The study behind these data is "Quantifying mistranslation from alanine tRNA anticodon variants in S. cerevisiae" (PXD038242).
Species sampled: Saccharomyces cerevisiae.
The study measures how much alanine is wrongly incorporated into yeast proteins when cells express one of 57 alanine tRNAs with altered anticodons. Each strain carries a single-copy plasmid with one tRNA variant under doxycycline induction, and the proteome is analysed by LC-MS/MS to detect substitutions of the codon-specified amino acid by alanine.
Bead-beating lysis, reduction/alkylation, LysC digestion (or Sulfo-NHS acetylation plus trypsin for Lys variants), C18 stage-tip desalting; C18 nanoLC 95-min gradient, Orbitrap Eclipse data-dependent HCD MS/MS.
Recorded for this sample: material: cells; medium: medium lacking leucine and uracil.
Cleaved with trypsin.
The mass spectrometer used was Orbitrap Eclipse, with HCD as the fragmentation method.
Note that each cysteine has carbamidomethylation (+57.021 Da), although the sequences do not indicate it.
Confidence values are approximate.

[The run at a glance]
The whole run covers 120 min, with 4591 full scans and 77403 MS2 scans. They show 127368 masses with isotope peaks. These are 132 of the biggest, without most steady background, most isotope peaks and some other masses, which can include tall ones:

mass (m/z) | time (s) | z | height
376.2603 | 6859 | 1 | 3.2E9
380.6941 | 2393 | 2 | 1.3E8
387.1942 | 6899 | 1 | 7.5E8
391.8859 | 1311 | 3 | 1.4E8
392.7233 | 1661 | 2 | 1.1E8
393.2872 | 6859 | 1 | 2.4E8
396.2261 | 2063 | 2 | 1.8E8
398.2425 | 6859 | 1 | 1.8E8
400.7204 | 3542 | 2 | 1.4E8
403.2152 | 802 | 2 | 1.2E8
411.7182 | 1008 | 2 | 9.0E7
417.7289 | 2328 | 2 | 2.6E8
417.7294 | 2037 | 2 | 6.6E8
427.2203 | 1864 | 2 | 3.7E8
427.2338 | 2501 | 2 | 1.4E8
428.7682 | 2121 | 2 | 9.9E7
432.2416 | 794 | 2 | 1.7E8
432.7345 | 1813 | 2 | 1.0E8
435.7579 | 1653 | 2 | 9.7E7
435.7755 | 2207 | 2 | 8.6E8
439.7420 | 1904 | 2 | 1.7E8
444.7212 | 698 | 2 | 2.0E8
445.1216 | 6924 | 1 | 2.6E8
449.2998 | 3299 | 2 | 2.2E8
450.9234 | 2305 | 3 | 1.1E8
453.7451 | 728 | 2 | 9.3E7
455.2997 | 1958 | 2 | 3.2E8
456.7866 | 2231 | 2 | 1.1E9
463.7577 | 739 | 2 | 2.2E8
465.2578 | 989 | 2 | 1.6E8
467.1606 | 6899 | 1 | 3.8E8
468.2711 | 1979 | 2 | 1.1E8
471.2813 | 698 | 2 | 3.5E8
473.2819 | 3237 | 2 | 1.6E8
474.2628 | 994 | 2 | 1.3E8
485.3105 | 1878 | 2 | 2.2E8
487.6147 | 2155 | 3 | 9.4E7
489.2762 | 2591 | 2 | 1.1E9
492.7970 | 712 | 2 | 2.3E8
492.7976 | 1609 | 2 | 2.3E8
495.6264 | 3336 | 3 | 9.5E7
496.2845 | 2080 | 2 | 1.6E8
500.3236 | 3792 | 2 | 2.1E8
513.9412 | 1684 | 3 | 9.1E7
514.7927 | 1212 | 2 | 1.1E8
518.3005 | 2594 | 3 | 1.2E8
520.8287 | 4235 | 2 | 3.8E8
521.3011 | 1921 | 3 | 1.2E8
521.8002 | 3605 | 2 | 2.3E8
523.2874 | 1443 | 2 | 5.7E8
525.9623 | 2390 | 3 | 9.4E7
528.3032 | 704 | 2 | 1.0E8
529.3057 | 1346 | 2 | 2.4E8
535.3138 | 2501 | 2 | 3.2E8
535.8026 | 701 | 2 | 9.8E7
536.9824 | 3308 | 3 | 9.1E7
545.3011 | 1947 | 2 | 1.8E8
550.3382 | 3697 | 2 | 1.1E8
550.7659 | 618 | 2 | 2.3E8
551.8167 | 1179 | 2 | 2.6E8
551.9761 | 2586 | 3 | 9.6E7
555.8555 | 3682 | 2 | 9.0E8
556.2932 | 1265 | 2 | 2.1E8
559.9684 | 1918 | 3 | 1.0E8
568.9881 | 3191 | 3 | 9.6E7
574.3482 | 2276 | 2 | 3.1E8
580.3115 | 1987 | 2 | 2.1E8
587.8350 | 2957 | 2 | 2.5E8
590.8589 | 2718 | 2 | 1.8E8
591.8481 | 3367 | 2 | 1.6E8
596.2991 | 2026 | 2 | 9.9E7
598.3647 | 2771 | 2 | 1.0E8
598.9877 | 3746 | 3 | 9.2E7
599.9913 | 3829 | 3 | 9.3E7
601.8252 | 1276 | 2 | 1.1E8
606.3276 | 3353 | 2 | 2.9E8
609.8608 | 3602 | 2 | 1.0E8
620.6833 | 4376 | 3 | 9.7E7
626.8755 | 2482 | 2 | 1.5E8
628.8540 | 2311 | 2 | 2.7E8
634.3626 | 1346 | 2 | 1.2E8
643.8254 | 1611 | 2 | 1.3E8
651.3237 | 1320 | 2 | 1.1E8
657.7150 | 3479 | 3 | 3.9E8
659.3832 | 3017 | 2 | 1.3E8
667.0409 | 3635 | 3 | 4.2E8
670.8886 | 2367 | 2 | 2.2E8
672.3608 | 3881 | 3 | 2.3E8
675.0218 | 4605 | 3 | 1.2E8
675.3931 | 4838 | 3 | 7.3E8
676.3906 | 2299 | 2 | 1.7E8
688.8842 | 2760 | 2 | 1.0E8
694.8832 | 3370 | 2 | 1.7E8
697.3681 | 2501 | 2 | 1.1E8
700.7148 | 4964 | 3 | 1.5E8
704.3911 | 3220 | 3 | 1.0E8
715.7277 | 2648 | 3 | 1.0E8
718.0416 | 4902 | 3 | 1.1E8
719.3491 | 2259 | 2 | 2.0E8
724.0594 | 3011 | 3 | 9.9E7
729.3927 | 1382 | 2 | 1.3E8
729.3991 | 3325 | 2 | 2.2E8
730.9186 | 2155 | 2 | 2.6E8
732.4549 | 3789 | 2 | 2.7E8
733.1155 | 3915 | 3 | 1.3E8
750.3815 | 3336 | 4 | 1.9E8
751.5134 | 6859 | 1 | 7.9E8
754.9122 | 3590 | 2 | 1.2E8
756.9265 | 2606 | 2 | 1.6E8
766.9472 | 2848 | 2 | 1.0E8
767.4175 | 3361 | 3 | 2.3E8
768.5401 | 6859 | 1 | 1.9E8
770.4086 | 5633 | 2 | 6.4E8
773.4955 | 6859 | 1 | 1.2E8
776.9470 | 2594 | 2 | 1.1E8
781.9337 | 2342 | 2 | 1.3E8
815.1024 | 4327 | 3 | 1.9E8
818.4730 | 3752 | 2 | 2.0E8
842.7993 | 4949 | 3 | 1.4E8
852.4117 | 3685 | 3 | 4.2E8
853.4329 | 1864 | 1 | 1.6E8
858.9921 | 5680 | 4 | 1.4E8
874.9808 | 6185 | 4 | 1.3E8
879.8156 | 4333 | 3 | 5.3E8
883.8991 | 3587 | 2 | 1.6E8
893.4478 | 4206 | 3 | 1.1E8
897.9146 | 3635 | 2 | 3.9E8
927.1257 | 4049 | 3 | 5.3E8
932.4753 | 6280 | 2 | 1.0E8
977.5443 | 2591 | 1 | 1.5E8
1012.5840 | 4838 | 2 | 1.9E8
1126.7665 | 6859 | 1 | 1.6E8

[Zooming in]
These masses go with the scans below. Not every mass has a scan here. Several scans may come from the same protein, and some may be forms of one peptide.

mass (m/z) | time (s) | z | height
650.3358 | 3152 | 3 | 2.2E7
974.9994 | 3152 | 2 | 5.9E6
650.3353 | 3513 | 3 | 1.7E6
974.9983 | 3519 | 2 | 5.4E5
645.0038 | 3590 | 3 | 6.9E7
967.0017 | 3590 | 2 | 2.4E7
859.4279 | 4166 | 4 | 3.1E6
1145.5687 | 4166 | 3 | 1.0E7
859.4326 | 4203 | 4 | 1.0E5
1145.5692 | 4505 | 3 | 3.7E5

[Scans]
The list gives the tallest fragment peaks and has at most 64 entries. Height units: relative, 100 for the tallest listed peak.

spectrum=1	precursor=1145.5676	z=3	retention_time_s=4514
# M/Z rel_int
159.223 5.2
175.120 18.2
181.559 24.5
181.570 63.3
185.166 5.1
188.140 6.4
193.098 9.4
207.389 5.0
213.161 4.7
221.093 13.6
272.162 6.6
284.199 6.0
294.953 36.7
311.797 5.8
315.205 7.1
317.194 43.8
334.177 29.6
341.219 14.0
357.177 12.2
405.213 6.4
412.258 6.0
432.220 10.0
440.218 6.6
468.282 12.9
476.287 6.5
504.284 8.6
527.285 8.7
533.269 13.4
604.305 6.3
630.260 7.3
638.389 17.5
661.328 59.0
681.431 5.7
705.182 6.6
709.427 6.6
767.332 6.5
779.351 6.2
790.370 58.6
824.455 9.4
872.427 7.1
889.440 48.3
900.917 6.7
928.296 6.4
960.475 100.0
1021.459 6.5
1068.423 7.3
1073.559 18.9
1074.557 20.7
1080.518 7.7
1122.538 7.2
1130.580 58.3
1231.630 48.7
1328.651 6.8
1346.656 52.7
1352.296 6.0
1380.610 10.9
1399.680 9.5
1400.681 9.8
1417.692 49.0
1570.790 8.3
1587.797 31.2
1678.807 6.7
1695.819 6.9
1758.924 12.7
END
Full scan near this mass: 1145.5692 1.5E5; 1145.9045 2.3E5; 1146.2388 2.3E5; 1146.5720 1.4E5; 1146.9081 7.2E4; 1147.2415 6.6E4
Top hit: GYLVAM[Oxidation]TGDGVNDAPSLK[Acetyl]K[Acetyl]ADTGIAVEGATDAAR
Match probability: 90%
From: Plasma membrane ATPase 1 (PMA1, P05030) (or a close relative)
Interpreted peaks:
175.120  y1
317.194  y3
432.220  y4
533.269  y5
604.305  y6
661.328  y7
790.370  y8
889.440  y9
960.475  y10
1073.559  y11
1130.580  y12
1231.630  y13
1346.656  y14
1417.692  y15
1587.797  y16
221.093  b2
334.177  b3
504.284  b5
1380.610  b14
1328.651  y14-H2O
1399.680  y15-H2O
193.098  a2
476.287  a5
185.166  LV-CO internal
213.161  LV internal
272.162  TGI internal
284.199  LK[Acetyl] internal
341.219  K[Acetyl]K[Acetyl] internal
357.177  K[Acetyl]AD internal
412.258  K[Acetyl]K[Acetyl]A internal
468.282  PSLK[Acetyl] internal
527.285  K[Acetyl]K[Acetyl]AD internal
638.389  PSLK[Acetyl]K[Acetyl] internal
709.427  PSLK[Acetyl]K[Acetyl]A internal
1074.557  y11 13C
1400.681  y15-H2O 13C

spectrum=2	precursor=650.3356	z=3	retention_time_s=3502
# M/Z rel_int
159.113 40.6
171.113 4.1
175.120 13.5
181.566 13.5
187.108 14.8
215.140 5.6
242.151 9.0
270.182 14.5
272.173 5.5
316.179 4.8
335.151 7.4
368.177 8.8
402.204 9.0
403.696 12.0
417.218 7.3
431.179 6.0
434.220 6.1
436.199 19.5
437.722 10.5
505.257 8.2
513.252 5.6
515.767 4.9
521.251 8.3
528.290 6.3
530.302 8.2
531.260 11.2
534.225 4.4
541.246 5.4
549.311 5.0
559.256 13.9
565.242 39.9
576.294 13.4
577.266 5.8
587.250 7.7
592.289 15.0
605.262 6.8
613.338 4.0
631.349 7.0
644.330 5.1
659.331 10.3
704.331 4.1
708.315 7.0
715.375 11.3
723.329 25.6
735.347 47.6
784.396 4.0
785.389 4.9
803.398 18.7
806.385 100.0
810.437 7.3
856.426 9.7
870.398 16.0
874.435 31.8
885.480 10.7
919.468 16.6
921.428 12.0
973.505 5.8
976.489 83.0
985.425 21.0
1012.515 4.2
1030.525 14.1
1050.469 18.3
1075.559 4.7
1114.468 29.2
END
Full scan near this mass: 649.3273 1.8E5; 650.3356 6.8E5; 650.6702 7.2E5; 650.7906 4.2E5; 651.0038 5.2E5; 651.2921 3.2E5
Top hit: VK[Acetyl]M[Oxidation]LTGDAVGIAK[Acetyl]ETCR
Match probability: 50%
Alternatives: [Acetyl]-VKM[Oxidation]LTGDAVGIAK[Acetyl]ETCR (10%)
The peaks do not settle the modification site.
From: Plasma membrane ATPase 1 (PMA1, P05030), if the peptide is right
Interpreted peaks under the best match:
175.120  y1
335.151  y2
436.199  y3
565.242  y4
735.347  y5
368.177  y5++
806.385  y6
403.696  y6++
919.468  y7
976.489  y8
1075.559  y9
270.182  b2
417.218  b3
530.302  b4
631.349  b5
316.179  b5++
803.398  b7
402.204  b7++
874.435  b8
437.722  b8++
973.505  b9
1030.525  b10
515.767  b10++
613.338  b5-H2O
785.389  b7-H2O
810.437  b8-CH4SO
856.426  b8-H2O
1012.515  b10-H2O
644.330  prec-H2O+++
171.113  AV internal
215.140  LT internal
242.151  AK[Acetyl] internal

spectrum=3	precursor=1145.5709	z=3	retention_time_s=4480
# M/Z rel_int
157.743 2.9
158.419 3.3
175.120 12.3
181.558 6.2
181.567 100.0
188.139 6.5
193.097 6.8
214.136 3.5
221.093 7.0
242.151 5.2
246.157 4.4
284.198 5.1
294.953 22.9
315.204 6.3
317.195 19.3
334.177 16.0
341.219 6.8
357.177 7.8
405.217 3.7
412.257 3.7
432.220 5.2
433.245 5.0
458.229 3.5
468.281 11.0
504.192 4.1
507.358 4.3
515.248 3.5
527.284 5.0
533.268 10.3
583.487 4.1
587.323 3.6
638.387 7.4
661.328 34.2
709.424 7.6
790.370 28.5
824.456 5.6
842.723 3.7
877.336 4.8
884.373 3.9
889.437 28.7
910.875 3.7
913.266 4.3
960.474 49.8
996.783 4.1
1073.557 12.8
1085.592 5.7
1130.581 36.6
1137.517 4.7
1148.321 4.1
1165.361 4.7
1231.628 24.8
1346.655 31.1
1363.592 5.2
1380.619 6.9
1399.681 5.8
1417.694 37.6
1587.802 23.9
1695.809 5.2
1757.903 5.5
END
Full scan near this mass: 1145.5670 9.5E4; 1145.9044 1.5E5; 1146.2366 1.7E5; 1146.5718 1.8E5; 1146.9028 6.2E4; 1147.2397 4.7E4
The same precursor as scan 1. Recurring here: scan 1's y9, y10, y11, y12, y13, y14, y15 and y16.
Top hit: GYLVAM[Oxidation]TGDGVNDAPSLK[Acetyl]K[Acetyl]ADTGIAVEGATDAAR
Match probability: 90%
From: Plasma membrane ATPase 1 (PMA1, P05030) (or a close relative)
Interpreted peaks:
175.120  y1
246.157  y2
317.195  y3
432.220  y4
533.268  y5
661.328  y7
790.370  y8
889.437  y9
960.474  y10
1073.557  y11
1130.581  y12
1231.628  y13
1346.655  y14
1417.694  y15
1587.802  y16
1757.903  y17
221.093  b2
334.177  b3
433.245  b4
1380.619  b14
1399.681  y15-H2O
587.323  b6-CH4SO
1363.592  b14-NH3
193.097  a2
242.151  K[Acetyl]A internal
284.198  LK[Acetyl] internal
341.219  K[Acetyl]K[Acetyl] internal
357.177  K[Acetyl]AD internal
412.257  K[Acetyl]K[Acetyl]A internal
458.229  K[Acetyl]ADT internal
468.281  PSLK[Acetyl] internal
527.284  K[Acetyl]K[Acetyl]AD internal
638.387  PSLK[Acetyl]K[Acetyl] internal
709.424  PSLK[Acetyl]K[Acetyl]A internal

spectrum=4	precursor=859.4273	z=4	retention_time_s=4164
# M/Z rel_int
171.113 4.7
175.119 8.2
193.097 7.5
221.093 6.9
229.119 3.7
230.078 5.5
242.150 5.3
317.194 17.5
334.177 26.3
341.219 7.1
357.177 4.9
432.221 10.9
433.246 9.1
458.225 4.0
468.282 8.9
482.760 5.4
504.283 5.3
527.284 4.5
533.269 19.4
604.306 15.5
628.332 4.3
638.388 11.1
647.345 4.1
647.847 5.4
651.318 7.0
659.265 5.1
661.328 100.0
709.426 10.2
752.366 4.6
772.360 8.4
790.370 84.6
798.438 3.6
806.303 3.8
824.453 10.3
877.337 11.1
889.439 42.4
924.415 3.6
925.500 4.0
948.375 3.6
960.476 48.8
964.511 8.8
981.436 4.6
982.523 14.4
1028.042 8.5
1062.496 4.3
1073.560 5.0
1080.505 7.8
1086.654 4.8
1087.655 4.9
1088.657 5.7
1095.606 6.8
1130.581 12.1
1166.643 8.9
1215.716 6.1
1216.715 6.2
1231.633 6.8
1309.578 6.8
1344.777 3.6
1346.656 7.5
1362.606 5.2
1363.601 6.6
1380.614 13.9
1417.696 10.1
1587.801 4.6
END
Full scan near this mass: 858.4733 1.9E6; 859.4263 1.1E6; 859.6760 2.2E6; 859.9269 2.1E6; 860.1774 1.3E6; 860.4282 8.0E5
The same neutral mass as scan 1, at another charge, but 6 min earlier. The peaks in common include that scan's y9, y10, y11, y12, y13, y14, y15 and y16.
Top hit: GYLVAM[Oxidation]TGDGVNDAPSLK[Acetyl]K[Acetyl]ADTGIAVEGATDAAR
Match probability: 90%
From: Plasma membrane ATPase 1 (PMA1, P05030) (or a close relative)
Interpreted peaks:
175.119  y1
317.194  y3
432.221  y4
533.269  y5
604.306  y6
661.328  y7
790.370  y8
889.439  y9
960.476  y10
1073.560  y11
1130.581  y12
1231.633  y13
1346.656  y14
1417.696  y15
1587.801  y16
1028.042  y20++
221.093  b2
334.177  b3
433.246  b4
504.283  b5
651.318  b6
752.366  b7
924.415  b9
981.436  b10
1080.505  b11
1309.578  b13
1380.614  b14
772.360  y8-H2O
1062.496  b11-H2O
1362.606  b14-H2O
193.097  a2
171.113  VA internal
229.119  VE internal
230.078  ND internal
242.150  K[Acetyl]A internal
341.219  K[Acetyl]K[Acetyl] internal
357.177  K[Acetyl]AD internal
458.225  K[Acetyl]ADT internal
468.282  PSLK[Acetyl] internal
527.284  K[Acetyl]K[Acetyl]AD internal
638.388  PSLK[Acetyl]K[Acetyl] internal
709.426  PSLK[Acetyl]K[Acetyl]A internal
1363.601  b14-H2O 13C

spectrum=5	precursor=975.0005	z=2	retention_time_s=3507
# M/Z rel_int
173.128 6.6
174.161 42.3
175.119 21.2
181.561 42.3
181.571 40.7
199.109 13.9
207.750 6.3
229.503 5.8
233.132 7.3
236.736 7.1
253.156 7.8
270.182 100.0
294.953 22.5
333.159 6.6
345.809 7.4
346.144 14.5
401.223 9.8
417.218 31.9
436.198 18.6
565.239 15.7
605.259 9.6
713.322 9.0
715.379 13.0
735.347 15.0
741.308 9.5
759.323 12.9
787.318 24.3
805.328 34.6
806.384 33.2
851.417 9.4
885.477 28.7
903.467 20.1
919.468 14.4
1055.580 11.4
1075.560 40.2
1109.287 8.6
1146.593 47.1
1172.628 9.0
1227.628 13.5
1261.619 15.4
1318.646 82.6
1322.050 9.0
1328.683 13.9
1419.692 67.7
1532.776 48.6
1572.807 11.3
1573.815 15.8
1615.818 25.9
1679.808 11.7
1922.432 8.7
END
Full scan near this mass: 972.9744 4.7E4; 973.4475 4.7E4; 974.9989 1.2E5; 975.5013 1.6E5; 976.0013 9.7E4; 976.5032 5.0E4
Top hit: VK[Acetyl]M[Oxidation]LTGDAVGIAK[Acetyl]ETCR
Match probability: 90%
From: Plasma membrane ATPase 1 (PMA1, P05030)
Interpreted peaks:
175.119  y1
436.198  y3
565.239  y4
735.347  y5
806.384  y6
919.468  y7
1075.560  y9
1146.593  y10
1261.619  y11
1318.646  y12
1419.692  y13
1532.776  y14
1679.808  y15
270.182  b2
417.218  b3
1615.818  y15-CH4SO
253.156  b2-NH3

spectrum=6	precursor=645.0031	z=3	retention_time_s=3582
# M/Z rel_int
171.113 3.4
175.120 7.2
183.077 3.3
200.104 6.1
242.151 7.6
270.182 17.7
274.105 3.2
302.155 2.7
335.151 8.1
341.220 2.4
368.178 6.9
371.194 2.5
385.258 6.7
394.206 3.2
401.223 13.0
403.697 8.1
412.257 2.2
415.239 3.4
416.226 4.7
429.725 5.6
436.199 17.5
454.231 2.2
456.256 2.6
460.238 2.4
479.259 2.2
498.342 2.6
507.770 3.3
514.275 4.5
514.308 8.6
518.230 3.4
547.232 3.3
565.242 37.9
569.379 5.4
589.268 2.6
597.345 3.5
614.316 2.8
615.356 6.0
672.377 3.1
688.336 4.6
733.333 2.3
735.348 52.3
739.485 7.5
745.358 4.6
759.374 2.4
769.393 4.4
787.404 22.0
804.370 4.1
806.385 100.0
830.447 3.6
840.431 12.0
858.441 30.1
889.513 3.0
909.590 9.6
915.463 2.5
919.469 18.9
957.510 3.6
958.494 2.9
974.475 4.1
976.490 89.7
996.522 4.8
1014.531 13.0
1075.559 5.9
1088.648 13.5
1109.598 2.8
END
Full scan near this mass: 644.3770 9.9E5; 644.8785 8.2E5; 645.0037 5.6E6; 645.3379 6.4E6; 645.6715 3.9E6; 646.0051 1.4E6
Relative to scan 5, the neutral mass is about 16.00 Da lighter. The peaks in common include that scan's b2, y1, y3, y4, y5, y6, y7 and y9. Shifted by that mass: scan 5's b3 to 401.223.
Top hit: VK[Acetyl]MLTGDAVGIAK[Acetyl]ETCR
Match probability: 75%
From: Plasma membrane ATPase 1 (PMA1, P05030), if the peptide is right
Interpreted peaks:
175.120  y1
335.151  y2
436.199  y3
565.242  y4
735.348  y5
368.178  y5++
806.385  y6
403.697  y6++
919.469  y7
460.238  y7++
976.490  y8
1075.559  y9
270.182  b2
401.223  b3
514.308  b4
615.356  b5
672.377  b6
787.404  b7
394.206  b7++
858.441  b8
429.725  b8++
957.510  b9
479.259  b9++
1014.531  b10
507.770  b10++
547.232  y4-H2O
597.345  b5-H2O
769.393  b7-H2O
840.431  b8-H2O
996.522  b10-H2O
1109.598  b11-H2O
830.447  a8
171.113  AV internal
242.151  AK[Acetyl] internal
274.105  TGD internal
302.155  K[Acetyl]M internal
341.220  AVGI internal
371.194  AK[Acetyl]E internal
412.257  GIAK[Acetyl] internal
415.239  K[Acetyl]ML internal

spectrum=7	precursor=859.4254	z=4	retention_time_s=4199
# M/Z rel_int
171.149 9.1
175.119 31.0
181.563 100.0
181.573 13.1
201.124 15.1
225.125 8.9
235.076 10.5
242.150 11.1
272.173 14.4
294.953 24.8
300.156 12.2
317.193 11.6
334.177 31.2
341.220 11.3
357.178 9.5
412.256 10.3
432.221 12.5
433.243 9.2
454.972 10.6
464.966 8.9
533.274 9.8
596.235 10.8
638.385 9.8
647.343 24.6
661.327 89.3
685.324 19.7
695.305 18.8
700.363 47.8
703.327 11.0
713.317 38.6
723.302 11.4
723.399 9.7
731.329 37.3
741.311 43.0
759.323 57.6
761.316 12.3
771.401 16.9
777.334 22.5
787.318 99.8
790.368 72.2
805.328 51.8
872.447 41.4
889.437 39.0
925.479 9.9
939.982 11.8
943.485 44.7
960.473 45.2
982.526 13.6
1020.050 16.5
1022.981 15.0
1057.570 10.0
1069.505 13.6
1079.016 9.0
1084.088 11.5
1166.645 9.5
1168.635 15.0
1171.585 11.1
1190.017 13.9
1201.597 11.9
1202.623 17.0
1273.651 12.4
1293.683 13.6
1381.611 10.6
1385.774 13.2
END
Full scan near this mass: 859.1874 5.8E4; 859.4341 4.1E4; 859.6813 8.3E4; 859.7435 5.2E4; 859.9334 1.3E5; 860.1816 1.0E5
Top hit: GYLVAM[Oxidation]TGDGVNDAPSLK[Acetyl]K[Acetyl]ADTGIAVEGATDAAR
Match probability: 30%
From: Plasma membrane ATPase 1 (PMA1, P05030) (or a close relative), if the peptide is right
Interpreted peaks:
175.119  y1
317.193  y3
432.221  y4
533.274  y5
661.327  y7
790.368  y8
889.437  y9
960.473  y10
334.177  b3
433.243  b4
242.150  GIA internal
300.156  AVE internal
341.220  GIAV internal
357.178  K[Acetyl]AD internal
412.256  K[Acetyl]K[Acetyl]A internal
638.385  PSLK[Acetyl]K[Acetyl] internal

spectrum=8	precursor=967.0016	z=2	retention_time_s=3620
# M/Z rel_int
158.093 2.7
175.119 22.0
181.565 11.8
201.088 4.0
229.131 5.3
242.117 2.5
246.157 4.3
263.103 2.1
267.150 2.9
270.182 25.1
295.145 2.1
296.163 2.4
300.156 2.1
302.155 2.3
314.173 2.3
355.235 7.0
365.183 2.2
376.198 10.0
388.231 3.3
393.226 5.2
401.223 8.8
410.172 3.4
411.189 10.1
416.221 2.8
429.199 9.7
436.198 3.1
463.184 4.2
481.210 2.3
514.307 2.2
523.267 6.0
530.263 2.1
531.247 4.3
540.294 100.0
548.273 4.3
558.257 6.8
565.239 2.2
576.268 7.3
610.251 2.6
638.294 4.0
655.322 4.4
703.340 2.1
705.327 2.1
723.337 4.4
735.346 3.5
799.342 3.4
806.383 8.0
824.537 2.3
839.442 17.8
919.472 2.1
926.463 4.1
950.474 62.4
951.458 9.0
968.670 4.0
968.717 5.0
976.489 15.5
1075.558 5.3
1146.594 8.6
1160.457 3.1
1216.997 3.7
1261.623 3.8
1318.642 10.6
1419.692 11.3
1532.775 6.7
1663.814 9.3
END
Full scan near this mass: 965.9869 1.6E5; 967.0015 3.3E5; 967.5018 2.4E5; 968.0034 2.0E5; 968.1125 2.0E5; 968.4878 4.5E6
Relative to scan 5, this peptide measures about 16.00 Da lighter. Recurring here: scan 5's y6, y7, y9, y10, y11, y12, y13 and y14. Moved by the same mass: that scan's b3 to 401.223, y15 to 1663.814.
Top hit: VK[Acetyl]MLTGDAVGIAK[Acetyl]ETCR
Match probability: 90%
From: Plasma membrane ATPase 1 (PMA1, P05030)
Interpreted peaks:
175.119  y1
436.198  y3
565.239  y4
735.346  y5
806.383  y6
919.472  y7
976.489  y8
1075.558  y9
1146.594  y10
1261.623  y11
1318.642  y12
1419.692  y13
1532.775  y14
1663.814  y15
270.182  b2
401.223  b3
514.307  b4
158.093  y1-NH3
355.235  IAK[Acetyl] internal

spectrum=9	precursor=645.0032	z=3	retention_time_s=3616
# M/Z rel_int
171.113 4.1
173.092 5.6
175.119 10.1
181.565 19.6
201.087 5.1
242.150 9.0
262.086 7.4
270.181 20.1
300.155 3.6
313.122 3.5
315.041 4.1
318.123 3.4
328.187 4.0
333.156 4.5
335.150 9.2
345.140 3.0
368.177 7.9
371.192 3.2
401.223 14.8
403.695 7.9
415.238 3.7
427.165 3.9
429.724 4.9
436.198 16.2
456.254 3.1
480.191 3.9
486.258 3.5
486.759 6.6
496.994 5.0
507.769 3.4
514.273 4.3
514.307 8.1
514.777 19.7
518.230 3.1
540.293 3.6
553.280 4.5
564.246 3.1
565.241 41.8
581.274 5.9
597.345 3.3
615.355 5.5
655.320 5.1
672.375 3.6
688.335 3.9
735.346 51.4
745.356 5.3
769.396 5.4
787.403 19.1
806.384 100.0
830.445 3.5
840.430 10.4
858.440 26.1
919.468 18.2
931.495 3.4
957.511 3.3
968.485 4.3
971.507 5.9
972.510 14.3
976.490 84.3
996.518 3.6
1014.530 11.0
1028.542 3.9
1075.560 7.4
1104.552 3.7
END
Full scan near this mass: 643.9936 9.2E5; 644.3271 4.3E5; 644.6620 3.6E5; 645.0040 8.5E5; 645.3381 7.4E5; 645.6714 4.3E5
Same neutral mass as scan 8, in a different charge state and at about the same time. Recurring here: scan 8's y1, y3, y4, y5, y6, y7, y8 and y9.
Top hit: VK[Acetyl]MLTGDAVGIAK[Acetyl]ETCR
Match probability: 85%
From: Plasma membrane ATPase 1 (PMA1, P05030)
Interpreted peaks:
175.119  y1
335.150  y2
436.198  y3
565.241  y4
735.346  y5
368.177  y5++
806.384  y6
403.695  y6++
919.468  y7
976.490  y8
1075.560  y9
270.181  b2
401.223  b3
514.307  b4
615.355  b5
672.375  b6
787.403  b7
858.440  b8
429.724  b8++
957.511  b9
1014.530  b10
507.769  b10++
318.123  y2-NH3
597.345  b5-H2O
769.396  b7-H2O
840.430  b8-H2O
996.518  b10-H2O
830.445  a8
171.113  AV internal
242.150  AK[Acetyl] internal
262.086  TC internal
300.155  K[Acetyl]E internal
345.140  TGDA internal
371.192  AK[Acetyl]E internal
415.238  K[Acetyl]ML internal

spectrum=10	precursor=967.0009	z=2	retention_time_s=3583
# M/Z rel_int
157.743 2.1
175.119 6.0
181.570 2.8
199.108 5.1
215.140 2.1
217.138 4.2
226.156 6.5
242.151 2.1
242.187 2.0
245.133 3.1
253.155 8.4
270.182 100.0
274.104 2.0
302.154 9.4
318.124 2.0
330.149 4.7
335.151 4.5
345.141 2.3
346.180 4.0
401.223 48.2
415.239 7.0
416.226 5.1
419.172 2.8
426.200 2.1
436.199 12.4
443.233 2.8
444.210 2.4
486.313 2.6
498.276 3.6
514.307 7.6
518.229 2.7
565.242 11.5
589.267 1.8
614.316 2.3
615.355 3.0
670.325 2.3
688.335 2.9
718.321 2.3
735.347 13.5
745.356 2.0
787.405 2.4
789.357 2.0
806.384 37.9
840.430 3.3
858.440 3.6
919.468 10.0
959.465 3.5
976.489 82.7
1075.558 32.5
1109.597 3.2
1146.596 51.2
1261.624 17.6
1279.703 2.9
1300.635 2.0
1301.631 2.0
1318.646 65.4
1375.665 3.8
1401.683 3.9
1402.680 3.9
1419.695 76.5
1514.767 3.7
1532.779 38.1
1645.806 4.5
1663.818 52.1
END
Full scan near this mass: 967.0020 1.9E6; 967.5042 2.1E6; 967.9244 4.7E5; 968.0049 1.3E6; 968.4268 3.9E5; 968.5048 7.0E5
Same neutral mass as scan 9, at another charge. Shared peaks include that scan's y2, y3, y4, y5, y6, y7, y8 and y9.
Top hit: VK[Acetyl]MLTGDAVGIAK[Acetyl]ETCR
Match probability: 90%
From: Plasma membrane ATPase 1 (PMA1, P05030)
Interpreted peaks:
175.119  y1
335.151  y2
436.199  y3
565.242  y4
735.347  y5
806.384  y6
919.468  y7
976.489  y8
1075.558  y9
1146.596  y10
1261.624  y11
1318.646  y12
1419.695  y13
1532.779  y14
1663.818  y15
270.182  b2
401.223  b3
514.307  b4
615.355  b5
787.405  b7
858.440  b8
318.124  y2-NH3
419.172  y3-NH3
718.321  y5-NH3
789.357  y6-NH3
959.465  y8-NH3
1300.635  y12-H2O
1401.683  y13-H2O
1514.767  y14-H2O
1645.806  y15-H2O
253.155  b2-NH3
840.430  b8-H2O
1109.597  b11-H2O
242.187  a2
486.313  a4
215.140  LT internal
217.138  ML-CO internal
242.151  AK[Acetyl] internal
245.133  ML internal
274.104  TGD internal
302.154  K[Acetyl]M internal
345.141  TGDA internal
346.180  MLT internal
415.239  K[Acetyl]ML internal
1301.631  y12-H2O 13C
1402.680  y13-H2O 13C

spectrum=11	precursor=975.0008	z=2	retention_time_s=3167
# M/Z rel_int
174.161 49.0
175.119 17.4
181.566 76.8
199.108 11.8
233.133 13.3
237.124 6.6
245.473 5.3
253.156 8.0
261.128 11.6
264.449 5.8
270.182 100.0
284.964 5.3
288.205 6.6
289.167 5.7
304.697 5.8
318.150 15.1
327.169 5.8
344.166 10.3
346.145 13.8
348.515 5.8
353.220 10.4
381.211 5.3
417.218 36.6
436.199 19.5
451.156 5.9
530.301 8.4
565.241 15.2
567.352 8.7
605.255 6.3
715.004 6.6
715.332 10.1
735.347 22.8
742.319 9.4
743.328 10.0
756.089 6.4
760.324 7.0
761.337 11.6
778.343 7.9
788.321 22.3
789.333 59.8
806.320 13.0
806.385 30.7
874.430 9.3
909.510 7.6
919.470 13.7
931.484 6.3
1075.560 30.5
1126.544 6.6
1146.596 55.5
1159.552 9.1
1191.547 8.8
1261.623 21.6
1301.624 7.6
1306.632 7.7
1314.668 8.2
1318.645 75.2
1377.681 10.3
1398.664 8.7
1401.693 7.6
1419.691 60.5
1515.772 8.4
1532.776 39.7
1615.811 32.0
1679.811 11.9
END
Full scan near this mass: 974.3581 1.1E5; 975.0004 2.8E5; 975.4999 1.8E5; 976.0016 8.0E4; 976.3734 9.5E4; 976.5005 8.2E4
Same precursor as scan 5, but 6 min earlier. Recurring here: that scan's y7, y9, y10, y11, y12, y13, y14 and y15.
Top hit: VK[Acetyl]M[Oxidation]LTGDAVGIAK[Acetyl]ETCR
Match probability: 90%
From: Plasma membrane ATPase 1 (PMA1, P05030)
Interpreted peaks:
175.119  y1
436.199  y3
565.241  y4
735.347  y5
806.385  y6
919.470  y7
1075.560  y9
1146.596  y10
1261.623  y11
1318.645  y12
1419.691  y13
1532.776  y14
1679.811  y15
270.182  b2
417.218  b3
530.301  b4
874.430  b8
1301.624  y12-NH3
1401.693  y13-H2O
1615.811  y15-CH4SO
253.156  b2-NH3
353.220  b3-CH4SO
567.352  b5-CH4SO
909.510  b9-CH4SO
233.133  M[Oxidation]L-CO internal
261.128  M[Oxidation]L internal
318.150  K[Acetyl]M[Oxidation] internal

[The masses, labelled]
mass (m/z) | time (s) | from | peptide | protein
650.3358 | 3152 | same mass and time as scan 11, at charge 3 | VK[Acetyl]M[Oxidation]LTGDAVGIAK[Acetyl]ETCR | PMA1
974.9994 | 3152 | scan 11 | VK[Acetyl]M[Oxidation]LTGDAVGIAK[Acetyl]ETCR | PMA1
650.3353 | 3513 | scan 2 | VK[Acetyl]M[Oxidation]LTGDAVGIAK[Acetyl]ETCR (only a guess) | PMA1, if the peptide is right
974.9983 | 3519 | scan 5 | VK[Acetyl]M[Oxidation]LTGDAVGIAK[Acetyl]ETCR | PMA1
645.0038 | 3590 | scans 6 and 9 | VK[Acetyl]MLTGDAVGIAK[Acetyl]ETCR | PMA1
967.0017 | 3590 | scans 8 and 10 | VK[Acetyl]MLTGDAVGIAK[Acetyl]ETCR | PMA1
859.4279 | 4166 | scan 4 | GYLVAM[Oxidation]TGDGVNDAPSLK[Acetyl]K[Acetyl]ADTGIAVEGATDAAR | PMA1 (or a close relative)
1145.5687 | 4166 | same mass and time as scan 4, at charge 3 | GYLVAM[Oxidation]TGDGVNDAPSLK[Acetyl]K[Acetyl]ADTGIAVEGATDAAR | PMA1 (or a close relative)
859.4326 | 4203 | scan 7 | GYLVAM[Oxidation]TGDGVNDAPSLK[Acetyl]K[Acetyl]ADTGIAVEGATDAAR (only a guess) | PMA1 (or a close relative), if the peptide is right
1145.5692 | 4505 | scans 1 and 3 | GYLVAM[Oxidation]TGDGVNDAPSLK[Acetyl]K[Acetyl]ADTGIAVEGATDAAR | PMA1 (or a close relative)

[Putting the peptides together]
- Scans 1, 3, 4, 5, 8, 9, 10 and 11: 2 peptides of Plasma membrane ATPase 1 (PMA1, P05030). These scans cover residues 554-570 and 626-659 of its 918 residues. 1 of the peptides could also come from a close relative. Scans 2, 6 and 7 may belong here too.